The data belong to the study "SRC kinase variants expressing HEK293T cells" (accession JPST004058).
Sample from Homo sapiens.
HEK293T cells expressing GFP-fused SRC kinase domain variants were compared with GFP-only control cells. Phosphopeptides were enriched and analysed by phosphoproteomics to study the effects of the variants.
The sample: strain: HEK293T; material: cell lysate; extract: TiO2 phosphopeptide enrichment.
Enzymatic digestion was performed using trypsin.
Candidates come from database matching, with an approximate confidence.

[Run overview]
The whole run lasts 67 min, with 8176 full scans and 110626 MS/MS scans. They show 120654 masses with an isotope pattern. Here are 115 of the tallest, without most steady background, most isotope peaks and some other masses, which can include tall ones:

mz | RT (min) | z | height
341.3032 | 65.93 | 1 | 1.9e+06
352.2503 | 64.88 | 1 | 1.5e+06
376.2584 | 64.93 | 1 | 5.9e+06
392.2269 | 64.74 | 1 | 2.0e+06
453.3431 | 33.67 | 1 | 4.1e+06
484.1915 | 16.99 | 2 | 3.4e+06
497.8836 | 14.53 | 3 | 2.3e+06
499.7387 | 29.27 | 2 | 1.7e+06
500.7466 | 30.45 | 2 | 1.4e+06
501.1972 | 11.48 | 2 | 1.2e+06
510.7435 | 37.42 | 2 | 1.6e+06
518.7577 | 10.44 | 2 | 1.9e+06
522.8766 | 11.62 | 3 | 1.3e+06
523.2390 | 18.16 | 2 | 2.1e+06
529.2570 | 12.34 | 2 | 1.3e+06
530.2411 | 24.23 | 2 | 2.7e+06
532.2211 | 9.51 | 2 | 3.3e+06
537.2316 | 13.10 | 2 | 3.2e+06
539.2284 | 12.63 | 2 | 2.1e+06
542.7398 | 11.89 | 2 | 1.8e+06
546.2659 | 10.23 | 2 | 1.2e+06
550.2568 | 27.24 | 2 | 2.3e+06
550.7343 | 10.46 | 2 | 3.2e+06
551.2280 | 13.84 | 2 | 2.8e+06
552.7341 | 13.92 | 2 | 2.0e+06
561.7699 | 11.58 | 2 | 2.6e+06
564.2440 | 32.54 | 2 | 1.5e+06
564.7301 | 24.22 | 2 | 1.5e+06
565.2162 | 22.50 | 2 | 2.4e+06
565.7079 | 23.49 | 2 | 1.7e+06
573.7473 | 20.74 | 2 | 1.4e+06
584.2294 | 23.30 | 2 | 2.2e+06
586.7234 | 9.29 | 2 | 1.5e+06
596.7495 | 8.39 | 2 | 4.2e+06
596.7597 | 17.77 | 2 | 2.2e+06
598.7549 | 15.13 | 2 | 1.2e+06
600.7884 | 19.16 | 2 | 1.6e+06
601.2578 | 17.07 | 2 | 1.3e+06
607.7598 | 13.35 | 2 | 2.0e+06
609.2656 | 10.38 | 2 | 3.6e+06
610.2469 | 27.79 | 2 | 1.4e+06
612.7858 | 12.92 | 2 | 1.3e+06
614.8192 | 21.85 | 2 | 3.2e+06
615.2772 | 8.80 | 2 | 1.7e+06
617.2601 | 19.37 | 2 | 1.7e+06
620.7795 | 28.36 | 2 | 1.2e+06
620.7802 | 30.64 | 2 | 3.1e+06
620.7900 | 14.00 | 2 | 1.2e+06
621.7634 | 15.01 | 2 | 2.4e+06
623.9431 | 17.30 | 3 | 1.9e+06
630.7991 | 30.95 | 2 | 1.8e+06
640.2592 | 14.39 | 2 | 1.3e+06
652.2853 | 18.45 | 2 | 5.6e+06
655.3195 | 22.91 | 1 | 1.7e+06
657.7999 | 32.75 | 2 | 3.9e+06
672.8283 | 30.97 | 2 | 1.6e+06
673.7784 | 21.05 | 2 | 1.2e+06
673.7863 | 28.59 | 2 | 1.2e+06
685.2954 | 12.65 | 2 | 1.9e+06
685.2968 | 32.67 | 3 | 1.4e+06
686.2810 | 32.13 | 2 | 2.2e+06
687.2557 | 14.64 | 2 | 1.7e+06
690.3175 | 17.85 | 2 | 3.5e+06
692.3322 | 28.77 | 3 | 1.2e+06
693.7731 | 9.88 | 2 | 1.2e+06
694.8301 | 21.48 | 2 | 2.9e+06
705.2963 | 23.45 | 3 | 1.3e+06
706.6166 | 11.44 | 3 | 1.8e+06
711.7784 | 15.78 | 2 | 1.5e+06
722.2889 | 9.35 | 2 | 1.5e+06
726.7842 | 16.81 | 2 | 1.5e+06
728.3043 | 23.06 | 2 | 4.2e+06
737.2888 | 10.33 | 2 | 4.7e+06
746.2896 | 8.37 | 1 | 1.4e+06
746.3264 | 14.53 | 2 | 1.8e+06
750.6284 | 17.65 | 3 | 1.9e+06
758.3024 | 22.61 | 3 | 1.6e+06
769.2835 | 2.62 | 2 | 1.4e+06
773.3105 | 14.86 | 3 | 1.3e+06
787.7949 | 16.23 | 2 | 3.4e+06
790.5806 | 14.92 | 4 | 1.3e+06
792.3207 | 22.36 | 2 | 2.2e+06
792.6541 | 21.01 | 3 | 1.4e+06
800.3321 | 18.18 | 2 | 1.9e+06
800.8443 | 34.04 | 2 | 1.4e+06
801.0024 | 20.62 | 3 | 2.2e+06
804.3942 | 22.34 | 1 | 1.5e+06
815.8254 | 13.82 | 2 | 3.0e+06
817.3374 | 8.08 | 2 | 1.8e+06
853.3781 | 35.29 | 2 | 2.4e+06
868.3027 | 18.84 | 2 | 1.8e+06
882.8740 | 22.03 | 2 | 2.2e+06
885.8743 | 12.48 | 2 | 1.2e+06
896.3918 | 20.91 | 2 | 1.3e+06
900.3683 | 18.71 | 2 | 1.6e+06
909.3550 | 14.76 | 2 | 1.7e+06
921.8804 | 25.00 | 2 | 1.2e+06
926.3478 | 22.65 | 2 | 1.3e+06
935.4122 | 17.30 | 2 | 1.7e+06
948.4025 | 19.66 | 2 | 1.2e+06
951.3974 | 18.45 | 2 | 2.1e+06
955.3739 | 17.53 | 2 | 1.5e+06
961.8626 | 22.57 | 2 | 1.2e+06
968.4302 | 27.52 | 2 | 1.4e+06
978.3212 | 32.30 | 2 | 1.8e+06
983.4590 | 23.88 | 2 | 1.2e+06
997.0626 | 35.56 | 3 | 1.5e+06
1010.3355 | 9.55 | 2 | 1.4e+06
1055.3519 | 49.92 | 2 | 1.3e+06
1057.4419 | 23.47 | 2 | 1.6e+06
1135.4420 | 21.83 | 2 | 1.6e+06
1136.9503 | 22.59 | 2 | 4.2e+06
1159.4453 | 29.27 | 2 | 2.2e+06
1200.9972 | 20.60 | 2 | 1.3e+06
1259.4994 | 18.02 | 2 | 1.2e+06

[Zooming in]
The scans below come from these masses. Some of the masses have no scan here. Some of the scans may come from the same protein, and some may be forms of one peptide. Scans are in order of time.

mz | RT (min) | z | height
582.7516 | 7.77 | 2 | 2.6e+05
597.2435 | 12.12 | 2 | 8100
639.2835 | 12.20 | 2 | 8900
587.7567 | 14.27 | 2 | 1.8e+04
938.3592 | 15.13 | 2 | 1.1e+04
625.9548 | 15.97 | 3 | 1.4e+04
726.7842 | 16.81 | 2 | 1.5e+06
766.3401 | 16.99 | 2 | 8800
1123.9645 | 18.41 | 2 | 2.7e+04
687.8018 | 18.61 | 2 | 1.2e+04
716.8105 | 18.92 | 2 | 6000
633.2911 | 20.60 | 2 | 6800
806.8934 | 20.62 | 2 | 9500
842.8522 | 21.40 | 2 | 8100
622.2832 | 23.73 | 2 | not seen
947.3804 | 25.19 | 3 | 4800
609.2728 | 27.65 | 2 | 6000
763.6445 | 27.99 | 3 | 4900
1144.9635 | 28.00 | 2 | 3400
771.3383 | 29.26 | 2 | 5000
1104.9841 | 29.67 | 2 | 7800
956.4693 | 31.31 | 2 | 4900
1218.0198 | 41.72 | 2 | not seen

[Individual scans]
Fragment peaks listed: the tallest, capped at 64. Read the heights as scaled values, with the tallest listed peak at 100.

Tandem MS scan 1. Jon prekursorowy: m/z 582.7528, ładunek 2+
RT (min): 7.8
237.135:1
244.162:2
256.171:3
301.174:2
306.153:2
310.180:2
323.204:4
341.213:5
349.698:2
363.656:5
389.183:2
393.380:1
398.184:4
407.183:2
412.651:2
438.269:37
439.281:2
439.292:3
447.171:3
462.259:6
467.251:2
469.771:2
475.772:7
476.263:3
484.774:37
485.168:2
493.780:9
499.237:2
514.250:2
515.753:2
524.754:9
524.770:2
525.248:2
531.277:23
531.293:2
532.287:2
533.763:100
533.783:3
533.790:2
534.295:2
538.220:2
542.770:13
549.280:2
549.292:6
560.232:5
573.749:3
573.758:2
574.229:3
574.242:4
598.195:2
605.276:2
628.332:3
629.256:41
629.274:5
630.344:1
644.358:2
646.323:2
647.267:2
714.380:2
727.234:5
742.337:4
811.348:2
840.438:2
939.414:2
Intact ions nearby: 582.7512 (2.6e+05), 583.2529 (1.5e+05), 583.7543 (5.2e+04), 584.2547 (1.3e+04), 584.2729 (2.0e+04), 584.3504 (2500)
Matched peaks:
| m/z | ion |
|---|---|
| 244.16 | y2 |
| 341.21 | y3 |
| 438.27 | y4 |
| 605.28 | y5 |
| 742.34 | y6 |
| 560.23 | b4 |
| 727.23 | b5 |
| 412.65 | b6 2+ |
| 644.36 | y6-H3PO4 |
| 811.35 | y7-H3PO4 |
| 462.26 | b4-H3PO4 |
| 629.26 | b5-H3PO4 |
| 363.66 | b6-H3PO4 2+ |
| 533.76 | p-H3PO4 2+ |
| 573.75 | p-H2O 2+ |
| 574.24 | p-NH3 2+ |
Ranking:
- RVS[+79.9663]HS[+79.9663]PPPK | high
From: Serine/arginine repetitive matrix protein 1 (SRRM1, Q8IYB3)

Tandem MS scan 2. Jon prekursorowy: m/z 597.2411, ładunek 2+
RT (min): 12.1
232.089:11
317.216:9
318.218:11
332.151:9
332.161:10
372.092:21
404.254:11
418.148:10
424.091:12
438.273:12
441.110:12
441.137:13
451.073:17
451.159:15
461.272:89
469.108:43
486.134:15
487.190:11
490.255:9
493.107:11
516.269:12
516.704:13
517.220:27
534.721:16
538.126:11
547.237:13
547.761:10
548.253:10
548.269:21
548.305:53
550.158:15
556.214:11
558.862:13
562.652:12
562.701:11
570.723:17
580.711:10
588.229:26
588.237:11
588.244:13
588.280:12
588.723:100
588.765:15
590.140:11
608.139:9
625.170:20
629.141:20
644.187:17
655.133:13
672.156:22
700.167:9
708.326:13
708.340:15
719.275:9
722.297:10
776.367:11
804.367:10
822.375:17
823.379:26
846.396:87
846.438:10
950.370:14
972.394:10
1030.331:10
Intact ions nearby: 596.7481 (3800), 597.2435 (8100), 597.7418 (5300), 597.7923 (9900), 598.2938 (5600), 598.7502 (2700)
Matched peaks:
| m/z | ion |
|---|---|
| 317.22 | y3 |
| 404.25 | y4 |
| 461.27 | y5 |
| 548.31 | y6 |
| 708.34 | y7 |
| 822.38 | y8 |
| 372.09 | b2 |
| 486.13 | b3 |
| 804.37 | y8-H2O |
| 469.11 | b3-NH3 |
| 629.14 | b4-NH3 |
| 1030.33 | b9-NH3 |
| 548.25 | p-H3PO4 2+ |
| 588.23 | p-H2O 2+ |
| 588.72 | p-NH3 2+ |
Ranking:
- QY[+79.9663]NC[+57.0215]SGSLGK | high
From: BEN domain-containing protein 3 (BEND3, Q5T5X7)

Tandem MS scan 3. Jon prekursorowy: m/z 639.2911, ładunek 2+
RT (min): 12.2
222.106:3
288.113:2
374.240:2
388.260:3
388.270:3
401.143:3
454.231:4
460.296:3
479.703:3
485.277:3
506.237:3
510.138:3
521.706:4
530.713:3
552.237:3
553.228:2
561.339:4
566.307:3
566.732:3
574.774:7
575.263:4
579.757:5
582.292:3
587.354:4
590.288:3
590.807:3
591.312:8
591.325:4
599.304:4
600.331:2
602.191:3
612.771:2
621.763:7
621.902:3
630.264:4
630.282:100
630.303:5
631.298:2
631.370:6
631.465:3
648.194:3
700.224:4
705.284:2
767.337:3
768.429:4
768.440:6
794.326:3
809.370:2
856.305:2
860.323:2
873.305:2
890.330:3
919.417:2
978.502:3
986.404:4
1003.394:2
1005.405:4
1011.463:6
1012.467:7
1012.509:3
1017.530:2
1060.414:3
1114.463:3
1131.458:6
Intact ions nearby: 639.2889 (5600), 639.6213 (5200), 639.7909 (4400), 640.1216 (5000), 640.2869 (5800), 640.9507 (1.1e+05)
Matched peaks:
| m/z | ion |
|---|---|
| 388.26 | y4 |
| 631.37 | y7 |
| 768.44 | y8 |
| 1011.46 | y9 |
| 506.24 | y9 2+ |
| 574.77 | y10 2+ |
| 510.14 | b3 |
| 890.33 | b7 |
| 1003.39 | b8 |
| 1060.41 | b9 |
| 530.71 | b9 2+ |
| 1131.46 | b10 |
| 700.22 | b5-H2O |
| 401.14 | b6-H2O 2+ |
| 521.71 | b9-H2O 2+ |
| 590.29 | p-H3PO4 2+ |
| 630.28 | p-H2O 2+ |
| 1012.47 | y9 13C |
Ranking:
- EHY[+79.9663]HATALGAK | high
From: RNA polymerase II subunit A C-terminal domain phosphatase (CTDP1, Q9Y5B0)

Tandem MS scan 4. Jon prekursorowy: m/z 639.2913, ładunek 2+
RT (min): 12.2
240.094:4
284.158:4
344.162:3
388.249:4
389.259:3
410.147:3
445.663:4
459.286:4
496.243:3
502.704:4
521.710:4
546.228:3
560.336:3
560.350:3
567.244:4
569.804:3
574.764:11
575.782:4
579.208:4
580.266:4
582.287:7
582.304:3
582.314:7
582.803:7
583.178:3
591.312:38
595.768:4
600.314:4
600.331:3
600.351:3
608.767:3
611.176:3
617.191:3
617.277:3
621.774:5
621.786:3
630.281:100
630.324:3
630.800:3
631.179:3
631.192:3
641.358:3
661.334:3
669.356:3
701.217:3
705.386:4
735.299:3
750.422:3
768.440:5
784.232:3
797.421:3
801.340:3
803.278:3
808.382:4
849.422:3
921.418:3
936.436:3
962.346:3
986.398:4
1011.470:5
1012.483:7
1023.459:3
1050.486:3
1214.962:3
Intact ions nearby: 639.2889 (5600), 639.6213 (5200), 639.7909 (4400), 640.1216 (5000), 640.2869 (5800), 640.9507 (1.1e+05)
Same precursor as scan 3 and at about the same time. Recurring here: that scan's y8, y9 and y10 2+.
Matched peaks:
| m/z | ion |
|---|---|
| 388.25 | y4 |
| 459.29 | y5 |
| 560.34 | y6 |
| 768.44 | y8 |
| 1011.47 | y9 |
| 574.76 | y10 2+ |
| 410.15 | b6 2+ |
| 445.66 | b7 2+ |
| 750.42 | y8-H2O |
| 521.71 | b9-H2O 2+ |
| 630.28 | p-H2O 2+ |
Ranking:
- EHY[+79.9663]HATALGAK | high
From: RNA polymerase II subunit A C-terminal domain phosphatase (CTDP1, Q9Y5B0)

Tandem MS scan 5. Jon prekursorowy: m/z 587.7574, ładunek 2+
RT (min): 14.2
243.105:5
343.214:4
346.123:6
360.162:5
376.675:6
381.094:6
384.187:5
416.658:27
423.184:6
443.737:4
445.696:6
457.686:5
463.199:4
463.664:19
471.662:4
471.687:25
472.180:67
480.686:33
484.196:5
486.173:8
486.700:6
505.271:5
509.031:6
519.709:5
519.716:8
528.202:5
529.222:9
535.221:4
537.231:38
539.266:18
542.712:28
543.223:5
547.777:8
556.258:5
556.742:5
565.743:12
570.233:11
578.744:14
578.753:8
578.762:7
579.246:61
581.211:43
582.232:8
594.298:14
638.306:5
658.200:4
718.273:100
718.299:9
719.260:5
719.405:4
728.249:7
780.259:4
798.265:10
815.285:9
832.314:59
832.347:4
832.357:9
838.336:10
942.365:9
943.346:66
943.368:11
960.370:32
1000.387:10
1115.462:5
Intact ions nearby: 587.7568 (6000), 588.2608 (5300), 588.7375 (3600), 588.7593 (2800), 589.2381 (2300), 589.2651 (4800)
Matched peaks:
| m/z | ion |
|---|---|
| 581.21 | y3 |
| 718.27 | y4 |
| 832.31 | y5 |
| 416.66 | y5 2+ |
| 960.37 | y6 |
| 480.69 | y6 2+ |
| 537.23 | y7 2+ |
| 594.30 | b5 |
| 1000.39 | b7 |
| 815.29 | y5-NH3 |
| 943.35 | y6-NH3 |
| 472.18 | y6-NH3 2+ |
| 578.75 | p-H2O 2+ |
| 579.25 | p-NH3 2+ |
| 658.20 | int NHYY[+79.9663] |
Ranking:
- TLQNHYY[+79.9663]R | low
- TLQNHY[+79.9663]YR | low
From: Poly(A)-specific ribonuclease PARN (PARN, O95453)

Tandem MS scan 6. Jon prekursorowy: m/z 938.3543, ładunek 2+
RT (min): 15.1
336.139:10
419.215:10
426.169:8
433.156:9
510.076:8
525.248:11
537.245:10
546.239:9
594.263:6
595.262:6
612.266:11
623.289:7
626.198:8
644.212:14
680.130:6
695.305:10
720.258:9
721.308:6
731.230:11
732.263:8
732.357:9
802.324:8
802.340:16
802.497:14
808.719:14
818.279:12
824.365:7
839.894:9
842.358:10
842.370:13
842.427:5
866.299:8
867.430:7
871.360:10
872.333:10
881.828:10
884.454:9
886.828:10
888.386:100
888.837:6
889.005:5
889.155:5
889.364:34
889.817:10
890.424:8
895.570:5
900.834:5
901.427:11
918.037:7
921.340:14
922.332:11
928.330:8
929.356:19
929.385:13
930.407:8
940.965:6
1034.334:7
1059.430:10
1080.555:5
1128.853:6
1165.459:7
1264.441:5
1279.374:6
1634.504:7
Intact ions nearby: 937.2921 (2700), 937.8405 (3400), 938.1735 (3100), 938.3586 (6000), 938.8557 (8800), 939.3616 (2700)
Matched peaks:
| m/z | ion |
|---|---|
| 644.21 | y5 |
| 731.23 | y6 |
| 818.28 | y7 |
| 1034.33 | y9 |
| 1264.44 | y11 |
| 426.17 | b5 |
| 525.25 | b6 |
| 612.27 | b7 |
| 842.36 | b9 |
| 929.39 | b10 |
| 802.34 | b16 2+ |
| 546.24 | y5-H3PO4 |
| 626.20 | y5-H2O |
| 872.33 | y16-H2O 2+ |
| 900.83 | y17-H2O 2+ |
| 594.26 | b7-H2O |
| 695.31 | b8-H2O |
| 824.37 | b9-H2O |
| 889.36 | p-H3PO4 2+ |
| 929.36 | p-H2O 2+ |
| 433.16 | int ESES |
Ranking:
- GGHSSVSTESESSSFHS[+79.9663]S | low
- GGHSSVSTESESSSFHSS[+79.9663] | very low
- GGHSSVSTESESSS[+79.9663]FHSS | very low
From: C-X-C chemokine receptor type 4 (CXCR4, P61073)

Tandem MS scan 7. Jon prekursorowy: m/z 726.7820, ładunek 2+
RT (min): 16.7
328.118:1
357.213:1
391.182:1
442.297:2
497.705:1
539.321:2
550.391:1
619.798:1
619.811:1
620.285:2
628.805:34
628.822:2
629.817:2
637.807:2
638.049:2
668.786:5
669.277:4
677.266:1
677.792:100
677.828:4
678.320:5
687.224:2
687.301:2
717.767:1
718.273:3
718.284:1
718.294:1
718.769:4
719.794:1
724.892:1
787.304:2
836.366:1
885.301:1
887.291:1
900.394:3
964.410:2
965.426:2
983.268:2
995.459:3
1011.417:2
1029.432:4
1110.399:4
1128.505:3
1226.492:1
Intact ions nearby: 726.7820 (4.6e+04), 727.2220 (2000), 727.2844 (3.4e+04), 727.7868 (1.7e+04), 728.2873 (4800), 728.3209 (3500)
Matched peaks:
| m/z | ion |
|---|---|
| 391.18 | y3 |
| 687.22 | y5 |
| 983.27 | y7 |
| 357.21 | b3 |
| 718.28 | y6-H3PO4 |
| 885.30 | y7-H3PO4 |
| 1226.49 | y10-H3PO4 |
| 539.32 | b5-H3PO4 |
| 964.41 | b8-H3PO4 |
| 677.79 | p-H3PO4 2+ |
| 717.77 | p-H2O 2+ |
| 718.27 | p-NH3 2+ |
| 718.77 | p-NH3 2+ 13C |
Ranking:
- KVELS[+79.9663]ES[+79.9663]EEDK | high
From: Serine/arginine repetitive matrix protein 1 (SRRM1, Q8IYB3)

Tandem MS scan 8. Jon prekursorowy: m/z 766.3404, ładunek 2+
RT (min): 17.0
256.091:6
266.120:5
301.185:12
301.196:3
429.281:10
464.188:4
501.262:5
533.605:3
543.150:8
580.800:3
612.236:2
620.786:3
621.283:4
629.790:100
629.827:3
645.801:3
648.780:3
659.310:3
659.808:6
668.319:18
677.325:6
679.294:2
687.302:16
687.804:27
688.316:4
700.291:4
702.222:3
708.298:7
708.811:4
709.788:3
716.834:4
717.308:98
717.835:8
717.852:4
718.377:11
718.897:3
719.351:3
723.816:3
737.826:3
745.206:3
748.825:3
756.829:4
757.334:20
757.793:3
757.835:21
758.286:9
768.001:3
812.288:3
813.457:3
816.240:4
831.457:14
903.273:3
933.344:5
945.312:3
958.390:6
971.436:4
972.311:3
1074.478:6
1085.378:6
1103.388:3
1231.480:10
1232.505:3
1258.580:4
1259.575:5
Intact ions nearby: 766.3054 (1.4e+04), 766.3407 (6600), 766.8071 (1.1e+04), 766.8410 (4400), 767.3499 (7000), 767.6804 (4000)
Matched peaks:
| m/z | ion |
|---|---|
| 301.19 | y3 |
| 429.28 | y4 |
| 831.46 | y8 |
| 1074.48 | y9 |
| 1258.58 | y11 |
| 629.79 | y11 2+ |
| 687.30 | y12 2+ |
| 737.83 | y13 2+ |
| 816.24 | b7 |
| 903.27 | b8 |
| 1103.39 | b10 |
| 1231.48 | b11 |
| 813.46 | y8-H2O |
| 620.79 | y11-H2O 2+ |
| 621.28 | y11-NH3 2+ |
| 256.09 | b3-H2O |
| 972.31 | b9-H2O |
| 1085.38 | b10-H2O |
| 757.33 | p-H2O 2+ |
| 757.84 | p-NH3 2+ |
| 543.15 | int DPSY[+79.9663] |
| 687.80 | y12 2+ 13C |
| 1259.58 | y11 13C |
Ranking:
- GTDPSY[+79.9663]DSSLKPGK | high
From: Roquin-1 (RC3H1, Q5TC82)

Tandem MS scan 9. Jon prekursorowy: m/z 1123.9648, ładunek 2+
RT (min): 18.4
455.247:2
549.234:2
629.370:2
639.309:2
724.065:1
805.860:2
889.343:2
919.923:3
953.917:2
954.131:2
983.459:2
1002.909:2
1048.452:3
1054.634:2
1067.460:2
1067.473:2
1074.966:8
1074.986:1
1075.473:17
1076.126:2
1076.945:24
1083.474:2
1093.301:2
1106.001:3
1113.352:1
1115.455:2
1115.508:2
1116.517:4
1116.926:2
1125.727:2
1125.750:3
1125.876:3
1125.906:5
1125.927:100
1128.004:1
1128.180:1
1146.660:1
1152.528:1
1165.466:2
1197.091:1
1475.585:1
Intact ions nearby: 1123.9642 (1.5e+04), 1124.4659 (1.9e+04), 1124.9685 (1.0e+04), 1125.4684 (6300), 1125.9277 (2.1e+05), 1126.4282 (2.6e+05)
Matched peaks:
| m/z | ion |
|---|---|
| 639.31 | y6 |
| 1083.47 | y11 |
| 1002.91 | y19 2+ |
| 889.34 | b7 |
| 953.92 | y19-H3PO4 2+ |
| 1475.59 | b14-H2O |
| 1074.97 | p-H3PO4 2+ |
| 1115.46 | p-NH3 2+ |
| 1075.47 | p-H3PO4 2+ 13C |
Ranking:
- LES[+79.9663]IDNHSSTGGQSDQGYGSK | very low
- LESIDNHS[+79.9663]STGGQSDQGYGSK | very low
- LESIDNHSST[+79.9663]GGQSDQGYGSK | very low
- LESIDNHSS[+79.9663]TGGQSDQGYGSK | very low
From: Isoform 2 of DENN domain-containing protein 4C (DENND4C, Q5VZ89-7), if the peptide is right

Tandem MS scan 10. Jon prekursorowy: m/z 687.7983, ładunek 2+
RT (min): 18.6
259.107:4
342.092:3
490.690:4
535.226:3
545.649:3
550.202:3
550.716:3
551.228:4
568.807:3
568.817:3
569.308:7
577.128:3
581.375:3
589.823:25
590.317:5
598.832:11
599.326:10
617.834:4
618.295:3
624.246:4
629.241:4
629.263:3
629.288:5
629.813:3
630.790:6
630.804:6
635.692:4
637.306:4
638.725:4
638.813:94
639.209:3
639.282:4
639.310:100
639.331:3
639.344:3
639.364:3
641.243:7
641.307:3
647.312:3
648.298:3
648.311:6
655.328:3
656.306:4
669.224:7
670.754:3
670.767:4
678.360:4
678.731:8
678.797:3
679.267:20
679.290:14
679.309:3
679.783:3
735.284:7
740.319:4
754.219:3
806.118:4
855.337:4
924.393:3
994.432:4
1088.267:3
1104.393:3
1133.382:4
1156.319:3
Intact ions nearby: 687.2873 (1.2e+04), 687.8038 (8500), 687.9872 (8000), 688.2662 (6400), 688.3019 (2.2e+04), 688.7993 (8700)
Matched peaks: -
Ranking: unassigned

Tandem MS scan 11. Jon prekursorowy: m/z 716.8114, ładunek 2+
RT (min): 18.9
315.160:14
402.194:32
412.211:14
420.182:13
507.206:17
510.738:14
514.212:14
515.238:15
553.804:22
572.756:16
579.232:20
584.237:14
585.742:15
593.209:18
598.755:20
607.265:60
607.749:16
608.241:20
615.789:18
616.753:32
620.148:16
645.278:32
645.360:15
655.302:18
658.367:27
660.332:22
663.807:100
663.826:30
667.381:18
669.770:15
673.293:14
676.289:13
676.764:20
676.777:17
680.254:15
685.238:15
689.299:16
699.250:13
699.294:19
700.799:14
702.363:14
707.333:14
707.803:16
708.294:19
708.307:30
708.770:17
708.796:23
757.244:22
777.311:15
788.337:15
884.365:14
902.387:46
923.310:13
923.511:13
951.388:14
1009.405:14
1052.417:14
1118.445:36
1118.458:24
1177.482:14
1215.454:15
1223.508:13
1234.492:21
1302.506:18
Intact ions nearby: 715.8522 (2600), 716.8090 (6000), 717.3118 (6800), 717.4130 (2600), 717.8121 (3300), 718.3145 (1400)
Matched peaks:
| m/z | ion |
|---|---|
| 788.34 | y6 |
| 902.39 | y7 |
| 1118.45 | y9 |
| 616.75 | y10 2+ |
| 673.29 | y11 2+ |
| 315.16 | b3 |
| 402.19 | b4 |
| 645.28 | b6 |
| 884.37 | y7-H2O |
| 507.21 | y8-H2O 2+ |
| 1215.45 | y10-NH3 |
| 607.75 | y10-H2O 2+ |
| 608.24 | y10-NH3 2+ |
| 514.21 | b5-NH3 |
| 707.80 | p-H2O 2+ |
| 708.29 | p-NH3 2+ |
| 708.80 | p-NH3 2+ 13C |
Ranking:
- SLNSENSY[+79.9663]VSPR | fairly high
- SLNSENSYVS[+79.9663]PR | very low
From: E3 ubiquitin-protein ligase MARCHF7 (MARCHF7, Q9H992)

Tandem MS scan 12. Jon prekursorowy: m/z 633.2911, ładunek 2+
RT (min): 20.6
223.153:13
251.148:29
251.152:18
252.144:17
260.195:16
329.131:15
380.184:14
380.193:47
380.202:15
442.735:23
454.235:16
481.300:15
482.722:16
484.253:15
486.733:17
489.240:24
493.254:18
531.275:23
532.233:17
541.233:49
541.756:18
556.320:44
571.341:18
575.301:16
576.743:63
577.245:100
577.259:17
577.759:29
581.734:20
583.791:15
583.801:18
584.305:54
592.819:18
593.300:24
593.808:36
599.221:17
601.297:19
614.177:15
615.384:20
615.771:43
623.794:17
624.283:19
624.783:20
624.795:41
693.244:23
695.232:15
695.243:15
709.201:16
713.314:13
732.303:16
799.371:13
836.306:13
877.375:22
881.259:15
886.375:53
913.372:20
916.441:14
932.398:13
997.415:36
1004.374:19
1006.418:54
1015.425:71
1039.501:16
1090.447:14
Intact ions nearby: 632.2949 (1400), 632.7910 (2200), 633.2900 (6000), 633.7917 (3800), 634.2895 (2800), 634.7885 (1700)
Matched peaks:
| m/z | ion |
|---|---|
| 556.32 | y5 |
| 886.38 | y7 |
| 1015.43 | y8 |
| 576.74 | y9 2+ |
| 251.15 | b2 |
| 380.19 | b3 |
| 997.42 | y8-H2O |
| 223.15 | a2 |
| 584.31 | p-H3PO4 2+ |
| 624.28 | p-H2O 2+ |
| 624.78 | p-NH3 2+ |
Ranking:
- LHESY[+79.9663]GNPLR | fairly high
From: YEATS domain-containing protein 4 (YEATS4, O95619)

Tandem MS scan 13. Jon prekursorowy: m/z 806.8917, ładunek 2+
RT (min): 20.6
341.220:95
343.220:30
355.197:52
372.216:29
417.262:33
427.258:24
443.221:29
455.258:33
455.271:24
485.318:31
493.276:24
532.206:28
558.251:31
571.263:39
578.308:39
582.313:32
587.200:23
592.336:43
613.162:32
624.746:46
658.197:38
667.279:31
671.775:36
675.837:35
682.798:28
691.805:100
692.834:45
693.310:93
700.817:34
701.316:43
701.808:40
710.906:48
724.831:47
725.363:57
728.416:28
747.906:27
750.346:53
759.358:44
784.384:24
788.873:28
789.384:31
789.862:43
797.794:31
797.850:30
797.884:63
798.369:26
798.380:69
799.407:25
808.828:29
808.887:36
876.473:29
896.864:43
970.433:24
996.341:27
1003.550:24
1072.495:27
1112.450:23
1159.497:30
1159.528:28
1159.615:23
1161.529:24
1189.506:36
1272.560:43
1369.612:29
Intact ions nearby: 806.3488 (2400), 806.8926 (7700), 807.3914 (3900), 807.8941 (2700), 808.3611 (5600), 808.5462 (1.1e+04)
Matched peaks:
| m/z | ion |
|---|---|
| 485.32 | y4 |
| 970.43 | y7 |
| 1272.56 | y10 |
| 700.82 | y11 2+ |
| 750.35 | y12 2+ |
| 341.22 | b3 |
| 455.26 | b4 |
| 1369.61 | b11 |
| 355.20 | y3-NH3 |
| 582.31 | y5-NH3 |
| 691.81 | y11-H2O 2+ |
| 797.88 | p-H2O 2+ |
| 798.38 | p-NH3 2+ |
| 701.32 | y11 2+ 13C |
Ranking:
- LVQNSTY[+79.9663]QNIQPK | high
From: Zinc finger protein 518A (ZNF518A, Q6AHZ1)

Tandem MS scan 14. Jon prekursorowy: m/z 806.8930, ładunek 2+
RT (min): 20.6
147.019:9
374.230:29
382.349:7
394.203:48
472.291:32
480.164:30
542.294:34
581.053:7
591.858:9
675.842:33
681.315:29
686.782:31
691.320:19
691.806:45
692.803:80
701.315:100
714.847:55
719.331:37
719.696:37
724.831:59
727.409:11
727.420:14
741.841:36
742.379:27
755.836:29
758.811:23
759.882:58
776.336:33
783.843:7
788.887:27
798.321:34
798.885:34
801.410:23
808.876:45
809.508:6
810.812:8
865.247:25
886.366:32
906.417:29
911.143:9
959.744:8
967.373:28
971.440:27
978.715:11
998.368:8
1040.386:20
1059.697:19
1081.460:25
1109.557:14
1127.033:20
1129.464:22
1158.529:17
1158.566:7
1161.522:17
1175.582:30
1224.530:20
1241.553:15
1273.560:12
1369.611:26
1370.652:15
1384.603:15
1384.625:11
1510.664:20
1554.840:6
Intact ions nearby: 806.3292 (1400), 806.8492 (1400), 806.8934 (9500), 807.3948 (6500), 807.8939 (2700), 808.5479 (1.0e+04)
Matched peaks:
| m/z | ion |
|---|---|
| 727.41 | y6 |
| 1158.53 | y9 |
| 542.29 | b5 |
| 886.37 | b7 |
| 1241.55 | b10 |
| 1369.61 | b11 |
| 691.81 | y11-H2O 2+ |
| 741.84 | y12-NH3 2+ |
| 1224.53 | b10-NH3 |
Ranking:
- LVQNSTY[+79.9663]QNIQPK | fairly high
From: Zinc finger protein 518A (ZNF518A, Q6AHZ1)

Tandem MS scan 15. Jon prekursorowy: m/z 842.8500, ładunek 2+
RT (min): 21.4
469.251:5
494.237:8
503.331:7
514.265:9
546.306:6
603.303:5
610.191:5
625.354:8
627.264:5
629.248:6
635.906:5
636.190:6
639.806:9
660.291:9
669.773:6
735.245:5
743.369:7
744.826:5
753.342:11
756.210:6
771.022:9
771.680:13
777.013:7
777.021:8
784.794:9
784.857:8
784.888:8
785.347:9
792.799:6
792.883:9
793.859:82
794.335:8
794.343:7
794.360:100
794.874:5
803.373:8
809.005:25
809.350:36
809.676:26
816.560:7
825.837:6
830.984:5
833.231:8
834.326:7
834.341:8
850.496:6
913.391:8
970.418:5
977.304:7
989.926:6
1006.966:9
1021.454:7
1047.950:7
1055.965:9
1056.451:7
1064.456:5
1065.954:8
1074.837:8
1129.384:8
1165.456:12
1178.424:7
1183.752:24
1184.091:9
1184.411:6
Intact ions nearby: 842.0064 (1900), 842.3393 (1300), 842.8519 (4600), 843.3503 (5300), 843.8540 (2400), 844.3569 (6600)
Matched peaks:
| m/z | ion |
|---|---|
| 514.27 | y4 |
| 1056.45 | y8 |
| 629.25 | b5 |
| 793.86 | p-H3PO4 2+ |
| 834.34 | p-NH3 2+ |
| 794.36 | p-H3PO4 2+ 13C |
Ranking:
- RFS[+79.9663]GTAVY[+79.9663]ENPQR | very low
- RFSGT[+79.9663]AVY[+79.9663]ENPQR | very low
From: Zinc finger protein 518A (ZNF518A, Q6AHZ1), if the peptide is right

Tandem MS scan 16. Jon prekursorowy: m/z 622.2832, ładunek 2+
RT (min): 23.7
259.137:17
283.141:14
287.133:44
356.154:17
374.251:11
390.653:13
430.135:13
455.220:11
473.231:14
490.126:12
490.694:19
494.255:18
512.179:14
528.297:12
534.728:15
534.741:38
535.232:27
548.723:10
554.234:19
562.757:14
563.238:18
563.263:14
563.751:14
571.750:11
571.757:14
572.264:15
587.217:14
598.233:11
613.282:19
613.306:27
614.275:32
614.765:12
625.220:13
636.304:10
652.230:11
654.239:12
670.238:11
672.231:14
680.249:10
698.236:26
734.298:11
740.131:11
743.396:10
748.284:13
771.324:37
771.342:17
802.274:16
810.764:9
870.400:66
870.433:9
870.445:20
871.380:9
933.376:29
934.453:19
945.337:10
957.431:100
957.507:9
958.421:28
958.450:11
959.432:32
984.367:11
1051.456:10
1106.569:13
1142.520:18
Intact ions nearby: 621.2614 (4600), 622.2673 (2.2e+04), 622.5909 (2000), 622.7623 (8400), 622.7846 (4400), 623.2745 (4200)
Matched peaks:
| m/z | ion |
|---|---|
| 528.30 | y4 |
| 771.32 | y5 |
| 870.40 | y6 |
| 957.43 | y7 |
| 1142.52 | y9 |
| 571.76 | y9 2+ |
| 287.13 | b3 |
| 473.23 | b5 |
| 984.37 | b8 |
| 534.73 | y8-NH3 2+ |
| 562.76 | y9-H2O 2+ |
| 563.24 | y9-NH3 2+ |
| 356.15 | b4-H2O |
| 455.22 | b5-H2O |
| 259.14 | a3 |
| 613.28 | p-H2O 2+ |
| 430.14 | int SVY[+79.9663] |
| 625.22 | int Y[+79.9663]MHL |
| 563.26 | y9-H2O 2+ 13C |
Ranking:
- TGQSVY[+79.9663]MHLK | high
From: Ubiquitin carboxyl-terminal hydrolase 13 (USP13, Q92995)

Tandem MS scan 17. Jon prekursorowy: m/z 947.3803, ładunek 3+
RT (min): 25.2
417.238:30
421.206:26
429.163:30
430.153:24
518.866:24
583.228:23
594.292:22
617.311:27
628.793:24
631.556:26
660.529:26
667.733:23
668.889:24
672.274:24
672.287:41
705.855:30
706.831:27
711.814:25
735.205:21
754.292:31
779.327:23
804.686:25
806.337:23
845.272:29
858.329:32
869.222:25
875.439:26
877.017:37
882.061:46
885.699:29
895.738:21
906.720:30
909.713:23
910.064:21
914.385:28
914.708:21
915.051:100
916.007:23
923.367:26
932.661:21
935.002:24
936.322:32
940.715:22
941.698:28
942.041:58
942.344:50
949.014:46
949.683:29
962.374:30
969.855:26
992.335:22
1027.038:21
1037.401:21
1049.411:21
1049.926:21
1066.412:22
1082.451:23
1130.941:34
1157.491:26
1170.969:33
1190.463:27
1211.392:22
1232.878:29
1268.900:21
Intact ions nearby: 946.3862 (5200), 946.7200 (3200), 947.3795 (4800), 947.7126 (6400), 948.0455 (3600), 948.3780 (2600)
Matched peaks:
| m/z | ion |
|---|---|
| 421.21 | y6 2+ |
| 1049.41 | y17 2+ |
| 1170.97 | y20 2+ |
| 429.16 | b4 |
| 672.29 | b7 |
| 1157.49 | y21-H3PO4 2+ |
| 941.70 | p-NH3 3+ |
| 942.04 | p-NH3 3+ 13C |
Ranking:
- SPDEATAADQESEDDLSAS[+79.9663]RTS[+79.9663]LER | very low
- SPDEATAADQESEDDLS[+79.9663]ASRTS[+79.9663]LER | very low
- SPDEATAADQESEDDLS[+79.9663]AS[+79.9663]RTSLER | very low
- SPDEATAADQES[+79.9663]EDDLSASRTS[+79.9663]LER | very low
From: FERM, ARHGEF and pleckstrin domain-containing protein 1 (FARP1, Q9Y4F1), if the peptide is right

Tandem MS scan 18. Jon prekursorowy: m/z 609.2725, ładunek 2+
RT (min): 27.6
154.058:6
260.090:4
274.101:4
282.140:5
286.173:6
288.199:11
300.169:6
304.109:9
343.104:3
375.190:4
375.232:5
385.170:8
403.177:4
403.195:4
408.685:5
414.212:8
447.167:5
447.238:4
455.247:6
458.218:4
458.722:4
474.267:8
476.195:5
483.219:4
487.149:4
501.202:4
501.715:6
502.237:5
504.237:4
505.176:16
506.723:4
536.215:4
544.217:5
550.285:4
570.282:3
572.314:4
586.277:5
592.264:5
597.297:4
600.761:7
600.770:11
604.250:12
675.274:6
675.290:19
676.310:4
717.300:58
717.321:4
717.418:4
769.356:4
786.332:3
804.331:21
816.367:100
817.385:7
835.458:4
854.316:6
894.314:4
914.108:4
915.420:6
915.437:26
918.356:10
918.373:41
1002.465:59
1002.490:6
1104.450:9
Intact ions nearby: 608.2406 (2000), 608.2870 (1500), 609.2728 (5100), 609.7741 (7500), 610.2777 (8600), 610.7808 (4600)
Matched peaks:
| m/z | ion |
|---|---|
| 505.18 | y3 |
| 604.25 | y4 |
| 675.29 | y5 |
| 804.33 | y6 |
| 918.37 | y7 |
| 1104.45 | y8 |
| 300.17 | b2 |
| 414.21 | b3 |
| 786.33 | y6-H2O |
| 544.22 | y8-NH3 2+ |
| 600.76 | p-NH3 2+ |
Ranking:
- IWNEAVSY[+79.9663]R | high
From: Pseudouridylate synthase PUS7L (PUS7L, Q9H0K6)

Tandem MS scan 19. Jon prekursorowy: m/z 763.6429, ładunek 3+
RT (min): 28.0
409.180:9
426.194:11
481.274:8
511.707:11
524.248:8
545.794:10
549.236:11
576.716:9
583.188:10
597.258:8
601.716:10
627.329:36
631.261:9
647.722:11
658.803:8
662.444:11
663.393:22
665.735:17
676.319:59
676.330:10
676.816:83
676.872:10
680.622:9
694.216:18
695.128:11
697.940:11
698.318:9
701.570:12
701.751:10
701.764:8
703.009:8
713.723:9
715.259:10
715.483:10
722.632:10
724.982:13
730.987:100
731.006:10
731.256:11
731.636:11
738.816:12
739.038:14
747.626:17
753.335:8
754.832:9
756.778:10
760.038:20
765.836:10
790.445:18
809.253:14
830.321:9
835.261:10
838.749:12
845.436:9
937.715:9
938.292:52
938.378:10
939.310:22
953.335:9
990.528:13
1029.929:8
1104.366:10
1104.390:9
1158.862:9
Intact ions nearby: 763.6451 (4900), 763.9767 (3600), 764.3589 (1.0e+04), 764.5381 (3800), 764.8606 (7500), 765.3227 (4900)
Matched peaks:
| m/z | ion |
|---|---|
| 790.45 | y7 |
| 990.53 | y9 |
| 676.32 | y12 2+ |
| 694.22 | b5 |
| 809.25 | b6 |
| 938.29 | b7 |
| 627.33 | y12-H3PO4 2+ |
| 1104.37 | b9-H3PO4 |
| 665.74 | b11-H3PO4 2+ |
| 730.99 | p-H3PO4 3+ |
| 676.82 | y12 2+ 13C |
Ranking:
- HY[+79.9663]SPEDEPS[+79.9663]PEAQPIAAYK | fairly high
From: Uncharacterized protein FLJ45252 (Q6ZSR9)

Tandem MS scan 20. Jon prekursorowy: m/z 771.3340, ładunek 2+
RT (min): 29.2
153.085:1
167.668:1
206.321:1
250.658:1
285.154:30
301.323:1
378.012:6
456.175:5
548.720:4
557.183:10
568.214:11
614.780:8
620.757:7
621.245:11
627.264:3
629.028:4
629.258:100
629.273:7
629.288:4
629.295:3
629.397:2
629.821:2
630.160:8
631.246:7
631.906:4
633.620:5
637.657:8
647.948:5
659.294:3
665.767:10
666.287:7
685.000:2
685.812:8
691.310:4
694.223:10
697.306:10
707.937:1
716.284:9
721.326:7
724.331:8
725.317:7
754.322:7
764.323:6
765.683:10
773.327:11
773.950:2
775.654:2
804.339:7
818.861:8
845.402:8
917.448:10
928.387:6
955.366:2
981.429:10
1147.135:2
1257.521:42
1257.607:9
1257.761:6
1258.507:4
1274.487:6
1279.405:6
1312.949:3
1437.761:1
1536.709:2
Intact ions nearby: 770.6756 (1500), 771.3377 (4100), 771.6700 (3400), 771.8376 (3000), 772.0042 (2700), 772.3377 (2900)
Matched peaks:
| m/z | ion |
|---|---|
| 804.34 | y6 |
| 917.45 | y7 |
| 1257.52 | y9 |
| 629.26 | y9 2+ |
| 685.81 | y10 2+ |
| 285.15 | b3 |
| 620.76 | y9-NH3 2+ |
| 568.21 | int PY[+79.9663]LN |
Ranking:
- NGIPY[+79.9663]LNQEEER | medium
From: Poly(A)-specific ribonuclease PARN (PARN, O95453), if the peptide is right

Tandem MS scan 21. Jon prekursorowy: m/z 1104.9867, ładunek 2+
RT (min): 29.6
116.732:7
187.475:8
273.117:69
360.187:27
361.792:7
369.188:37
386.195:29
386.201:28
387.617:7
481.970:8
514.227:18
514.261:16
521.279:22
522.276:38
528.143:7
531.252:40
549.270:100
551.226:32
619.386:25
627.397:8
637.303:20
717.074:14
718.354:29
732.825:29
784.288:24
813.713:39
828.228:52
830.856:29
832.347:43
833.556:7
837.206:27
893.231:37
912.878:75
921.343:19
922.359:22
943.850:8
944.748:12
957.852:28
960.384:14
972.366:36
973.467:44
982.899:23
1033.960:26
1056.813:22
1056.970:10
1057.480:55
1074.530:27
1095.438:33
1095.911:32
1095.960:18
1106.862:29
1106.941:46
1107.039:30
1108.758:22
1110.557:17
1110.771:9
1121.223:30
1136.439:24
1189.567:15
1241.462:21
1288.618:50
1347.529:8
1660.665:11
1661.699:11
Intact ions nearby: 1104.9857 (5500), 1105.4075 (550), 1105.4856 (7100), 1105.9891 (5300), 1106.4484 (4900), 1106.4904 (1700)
Matched peaks:
| m/z | ion |
|---|---|
| 921.34 | y6 |
| 830.86 | y13 2+ |
| 273.12 | b3 |
| 386.20 | b4 |
| 549.27 | b5 |
| 973.47 | b9 |
| 1074.53 | b10 |
| 1189.57 | b11 |
| 1288.62 | b12 |
| 369.19 | y3-H2O |
| 1347.53 | y10-NH3 |
| 531.25 | b5-H2O |
| 1057.48 | b10-NH3 |
| 1095.96 | p-H2O 2+ |
Ranking:
- GSQLYPAQQTDVYY[+79.9663]QDPR | low
- GSQLYPAQQTDVY[+79.9663]YQDPR | very low
From: Roquin-1 (RC3H1, Q5TC82)

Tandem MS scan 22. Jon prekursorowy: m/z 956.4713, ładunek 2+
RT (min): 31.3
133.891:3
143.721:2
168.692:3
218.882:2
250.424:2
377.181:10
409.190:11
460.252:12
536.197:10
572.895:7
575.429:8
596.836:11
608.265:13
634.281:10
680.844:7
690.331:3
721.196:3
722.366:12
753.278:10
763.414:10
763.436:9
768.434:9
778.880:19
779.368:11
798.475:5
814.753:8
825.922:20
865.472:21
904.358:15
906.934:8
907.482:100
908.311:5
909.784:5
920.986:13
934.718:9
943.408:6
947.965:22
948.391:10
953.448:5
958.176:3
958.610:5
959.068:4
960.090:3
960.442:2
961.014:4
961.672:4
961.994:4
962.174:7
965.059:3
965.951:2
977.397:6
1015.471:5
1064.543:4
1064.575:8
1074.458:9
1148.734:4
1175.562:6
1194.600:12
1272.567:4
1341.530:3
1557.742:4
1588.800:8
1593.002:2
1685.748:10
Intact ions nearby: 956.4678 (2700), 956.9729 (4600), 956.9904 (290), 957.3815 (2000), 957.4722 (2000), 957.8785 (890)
Matched peaks:
| m/z | ion |
|---|---|
| 763.41 | y7 |
| 1015.47 | y9 |
| 1272.57 | y11 |
| 906.93 | y16 2+ |
| 768.43 | b7 |
| 680.84 | y13-H3PO4 2+ |
| 907.48 | p-H3PO4 2+ |
| 947.97 | p-NH3 2+ |
Ranking:
- VKEPSVQEAT[+79.9663]STSDILK | low
- VKEPSVQEATSTS[+79.9663]DILK | very low
- VKEPSVQEATS[+79.9663]TSDILK | very low
- VKEPSVQEATST[+79.9663]SDILK | very low
From: Serine/arginine repetitive matrix protein 1 (SRRM1, Q8IYB3)

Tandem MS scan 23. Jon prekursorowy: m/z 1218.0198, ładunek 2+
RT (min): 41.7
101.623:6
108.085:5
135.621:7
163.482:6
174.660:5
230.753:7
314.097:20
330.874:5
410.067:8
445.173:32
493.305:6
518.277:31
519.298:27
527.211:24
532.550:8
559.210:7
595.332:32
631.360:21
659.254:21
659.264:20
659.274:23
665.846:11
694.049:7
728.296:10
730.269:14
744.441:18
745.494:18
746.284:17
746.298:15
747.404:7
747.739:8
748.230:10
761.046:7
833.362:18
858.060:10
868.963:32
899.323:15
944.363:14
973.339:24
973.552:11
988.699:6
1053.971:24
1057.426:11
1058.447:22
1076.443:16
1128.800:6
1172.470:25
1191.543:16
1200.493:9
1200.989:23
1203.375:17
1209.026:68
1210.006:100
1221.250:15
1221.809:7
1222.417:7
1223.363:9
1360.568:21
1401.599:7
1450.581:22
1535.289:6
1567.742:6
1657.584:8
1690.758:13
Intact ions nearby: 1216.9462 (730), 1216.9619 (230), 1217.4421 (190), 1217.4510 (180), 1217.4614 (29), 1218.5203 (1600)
Matched peaks:
| m/z | ion |
|---|---|
| 518.28 | y4 |
| 631.36 | y5 |
| 744.44 | y6 |
| 1360.57 | y10 |
| 659.26 | b6 |
| 746.30 | b7 |
| 314.10 | b3-NH3 |
| 527.21 | b5-H2O |
| 728.30 | b7-H2O |
| 944.36 | b9-H2O |
| 1057.43 | b10-H2O |
| 1058.45 | b10-NH3 |
| 1172.47 | b11-H2O |
| 1209.03 | p-H2O 2+ |
Ranking:
- SNEDVNSSELDEEY[+79.9663]LIELEK | medium
- SNEDVNSS[+79.9663]ELDEEYLIELEK | very low
From: Tetratricopeptide repeat protein 1 (TTC1, Q99614)

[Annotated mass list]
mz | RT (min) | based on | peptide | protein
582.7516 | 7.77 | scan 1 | RVS[+79.9663]HS[+79.9663]PPPK | SRRM1
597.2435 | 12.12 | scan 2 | QY[+79.9663]NC[+57.0215]SGSLGK | BEND3
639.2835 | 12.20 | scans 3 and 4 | EHY[+79.9663]HATALGAK | CTDP1
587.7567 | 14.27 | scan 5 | TLQNHYY[+79.9663]R (site uncertain) | PARN
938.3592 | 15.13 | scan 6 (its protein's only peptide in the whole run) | GGHSSVSTESESSSFHS[+79.9663]S (site uncertain) | CXCR4 (rests on one peptide)
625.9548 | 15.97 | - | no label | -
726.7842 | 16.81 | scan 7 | KVELS[+79.9663]ES[+79.9663]EEDK | SRRM1
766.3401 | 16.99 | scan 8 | GTDPSY[+79.9663]DSSLKPGK | RC3H1
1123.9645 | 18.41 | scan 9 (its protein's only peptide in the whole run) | LES[+79.9663]IDNHSSTGGQSDQGYGSK (only a guess) | DENND4C, if the peptide is right (rests on one peptide)
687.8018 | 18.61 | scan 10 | no label | -
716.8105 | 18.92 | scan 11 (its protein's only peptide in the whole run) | SLNSENSY[+79.9663]VSPR (site uncertain) | MARCHF7 (rests on one peptide)
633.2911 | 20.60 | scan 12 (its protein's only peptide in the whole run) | LHESY[+79.9663]GNPLR | YEATS4 (rests on one peptide)
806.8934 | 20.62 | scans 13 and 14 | LVQNSTY[+79.9663]QNIQPK | ZNF518A
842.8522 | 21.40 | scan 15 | RFS[+79.9663]GTAVY[+79.9663]ENPQR (only a guess) | ZNF518A, if the peptide is right
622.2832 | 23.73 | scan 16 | TGQSVY[+79.9663]MHLK | USP13
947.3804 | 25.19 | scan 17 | SPDEATAADQESEDDLSAS[+79.9663]RTS[+79.9663]LER (only a guess) | FARP1, if the peptide is right
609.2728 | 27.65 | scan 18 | IWNEAVSY[+79.9663]R | PUS7L
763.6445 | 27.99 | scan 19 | HY[+79.9663]SPEDEPS[+79.9663]PEAQPIAAYK | Uncharacterized protein FLJ45252 (Q6ZSR9)
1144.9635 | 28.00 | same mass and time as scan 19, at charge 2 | HY[+79.9663]SPEDEPS[+79.9663]PEAQPIAAYK | Uncharacterized protein FLJ45252 (Q6ZSR9)
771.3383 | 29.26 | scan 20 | NGIPY[+79.9663]LNQEEER (uncertain) | PARN, if the peptide is right
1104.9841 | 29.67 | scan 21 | GSQLYPAQQTDVYY[+79.9663]QDPR (site uncertain) | RC3H1
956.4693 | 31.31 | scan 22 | VKEPSVQEAT[+79.9663]STSDILK (site uncertain) | SRRM1
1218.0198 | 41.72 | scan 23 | SNEDVNSSELDEEY[+79.9663]LIELEK (site uncertain) | TTC1

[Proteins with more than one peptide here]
- Scans 1, 7 and 22: 3 peptides of Serine/arginine repetitive matrix protein 1 (SRRM1, Q8IYB3). These scans cover residues 230-246, 459-469 and 634-642 of its 904 residues.
- Scans 8 and 21: 2 peptides of Roquin-1 (RC3H1, Q5TC82). These scans cover residues 511-524 and 580-597 of its 1133 residues.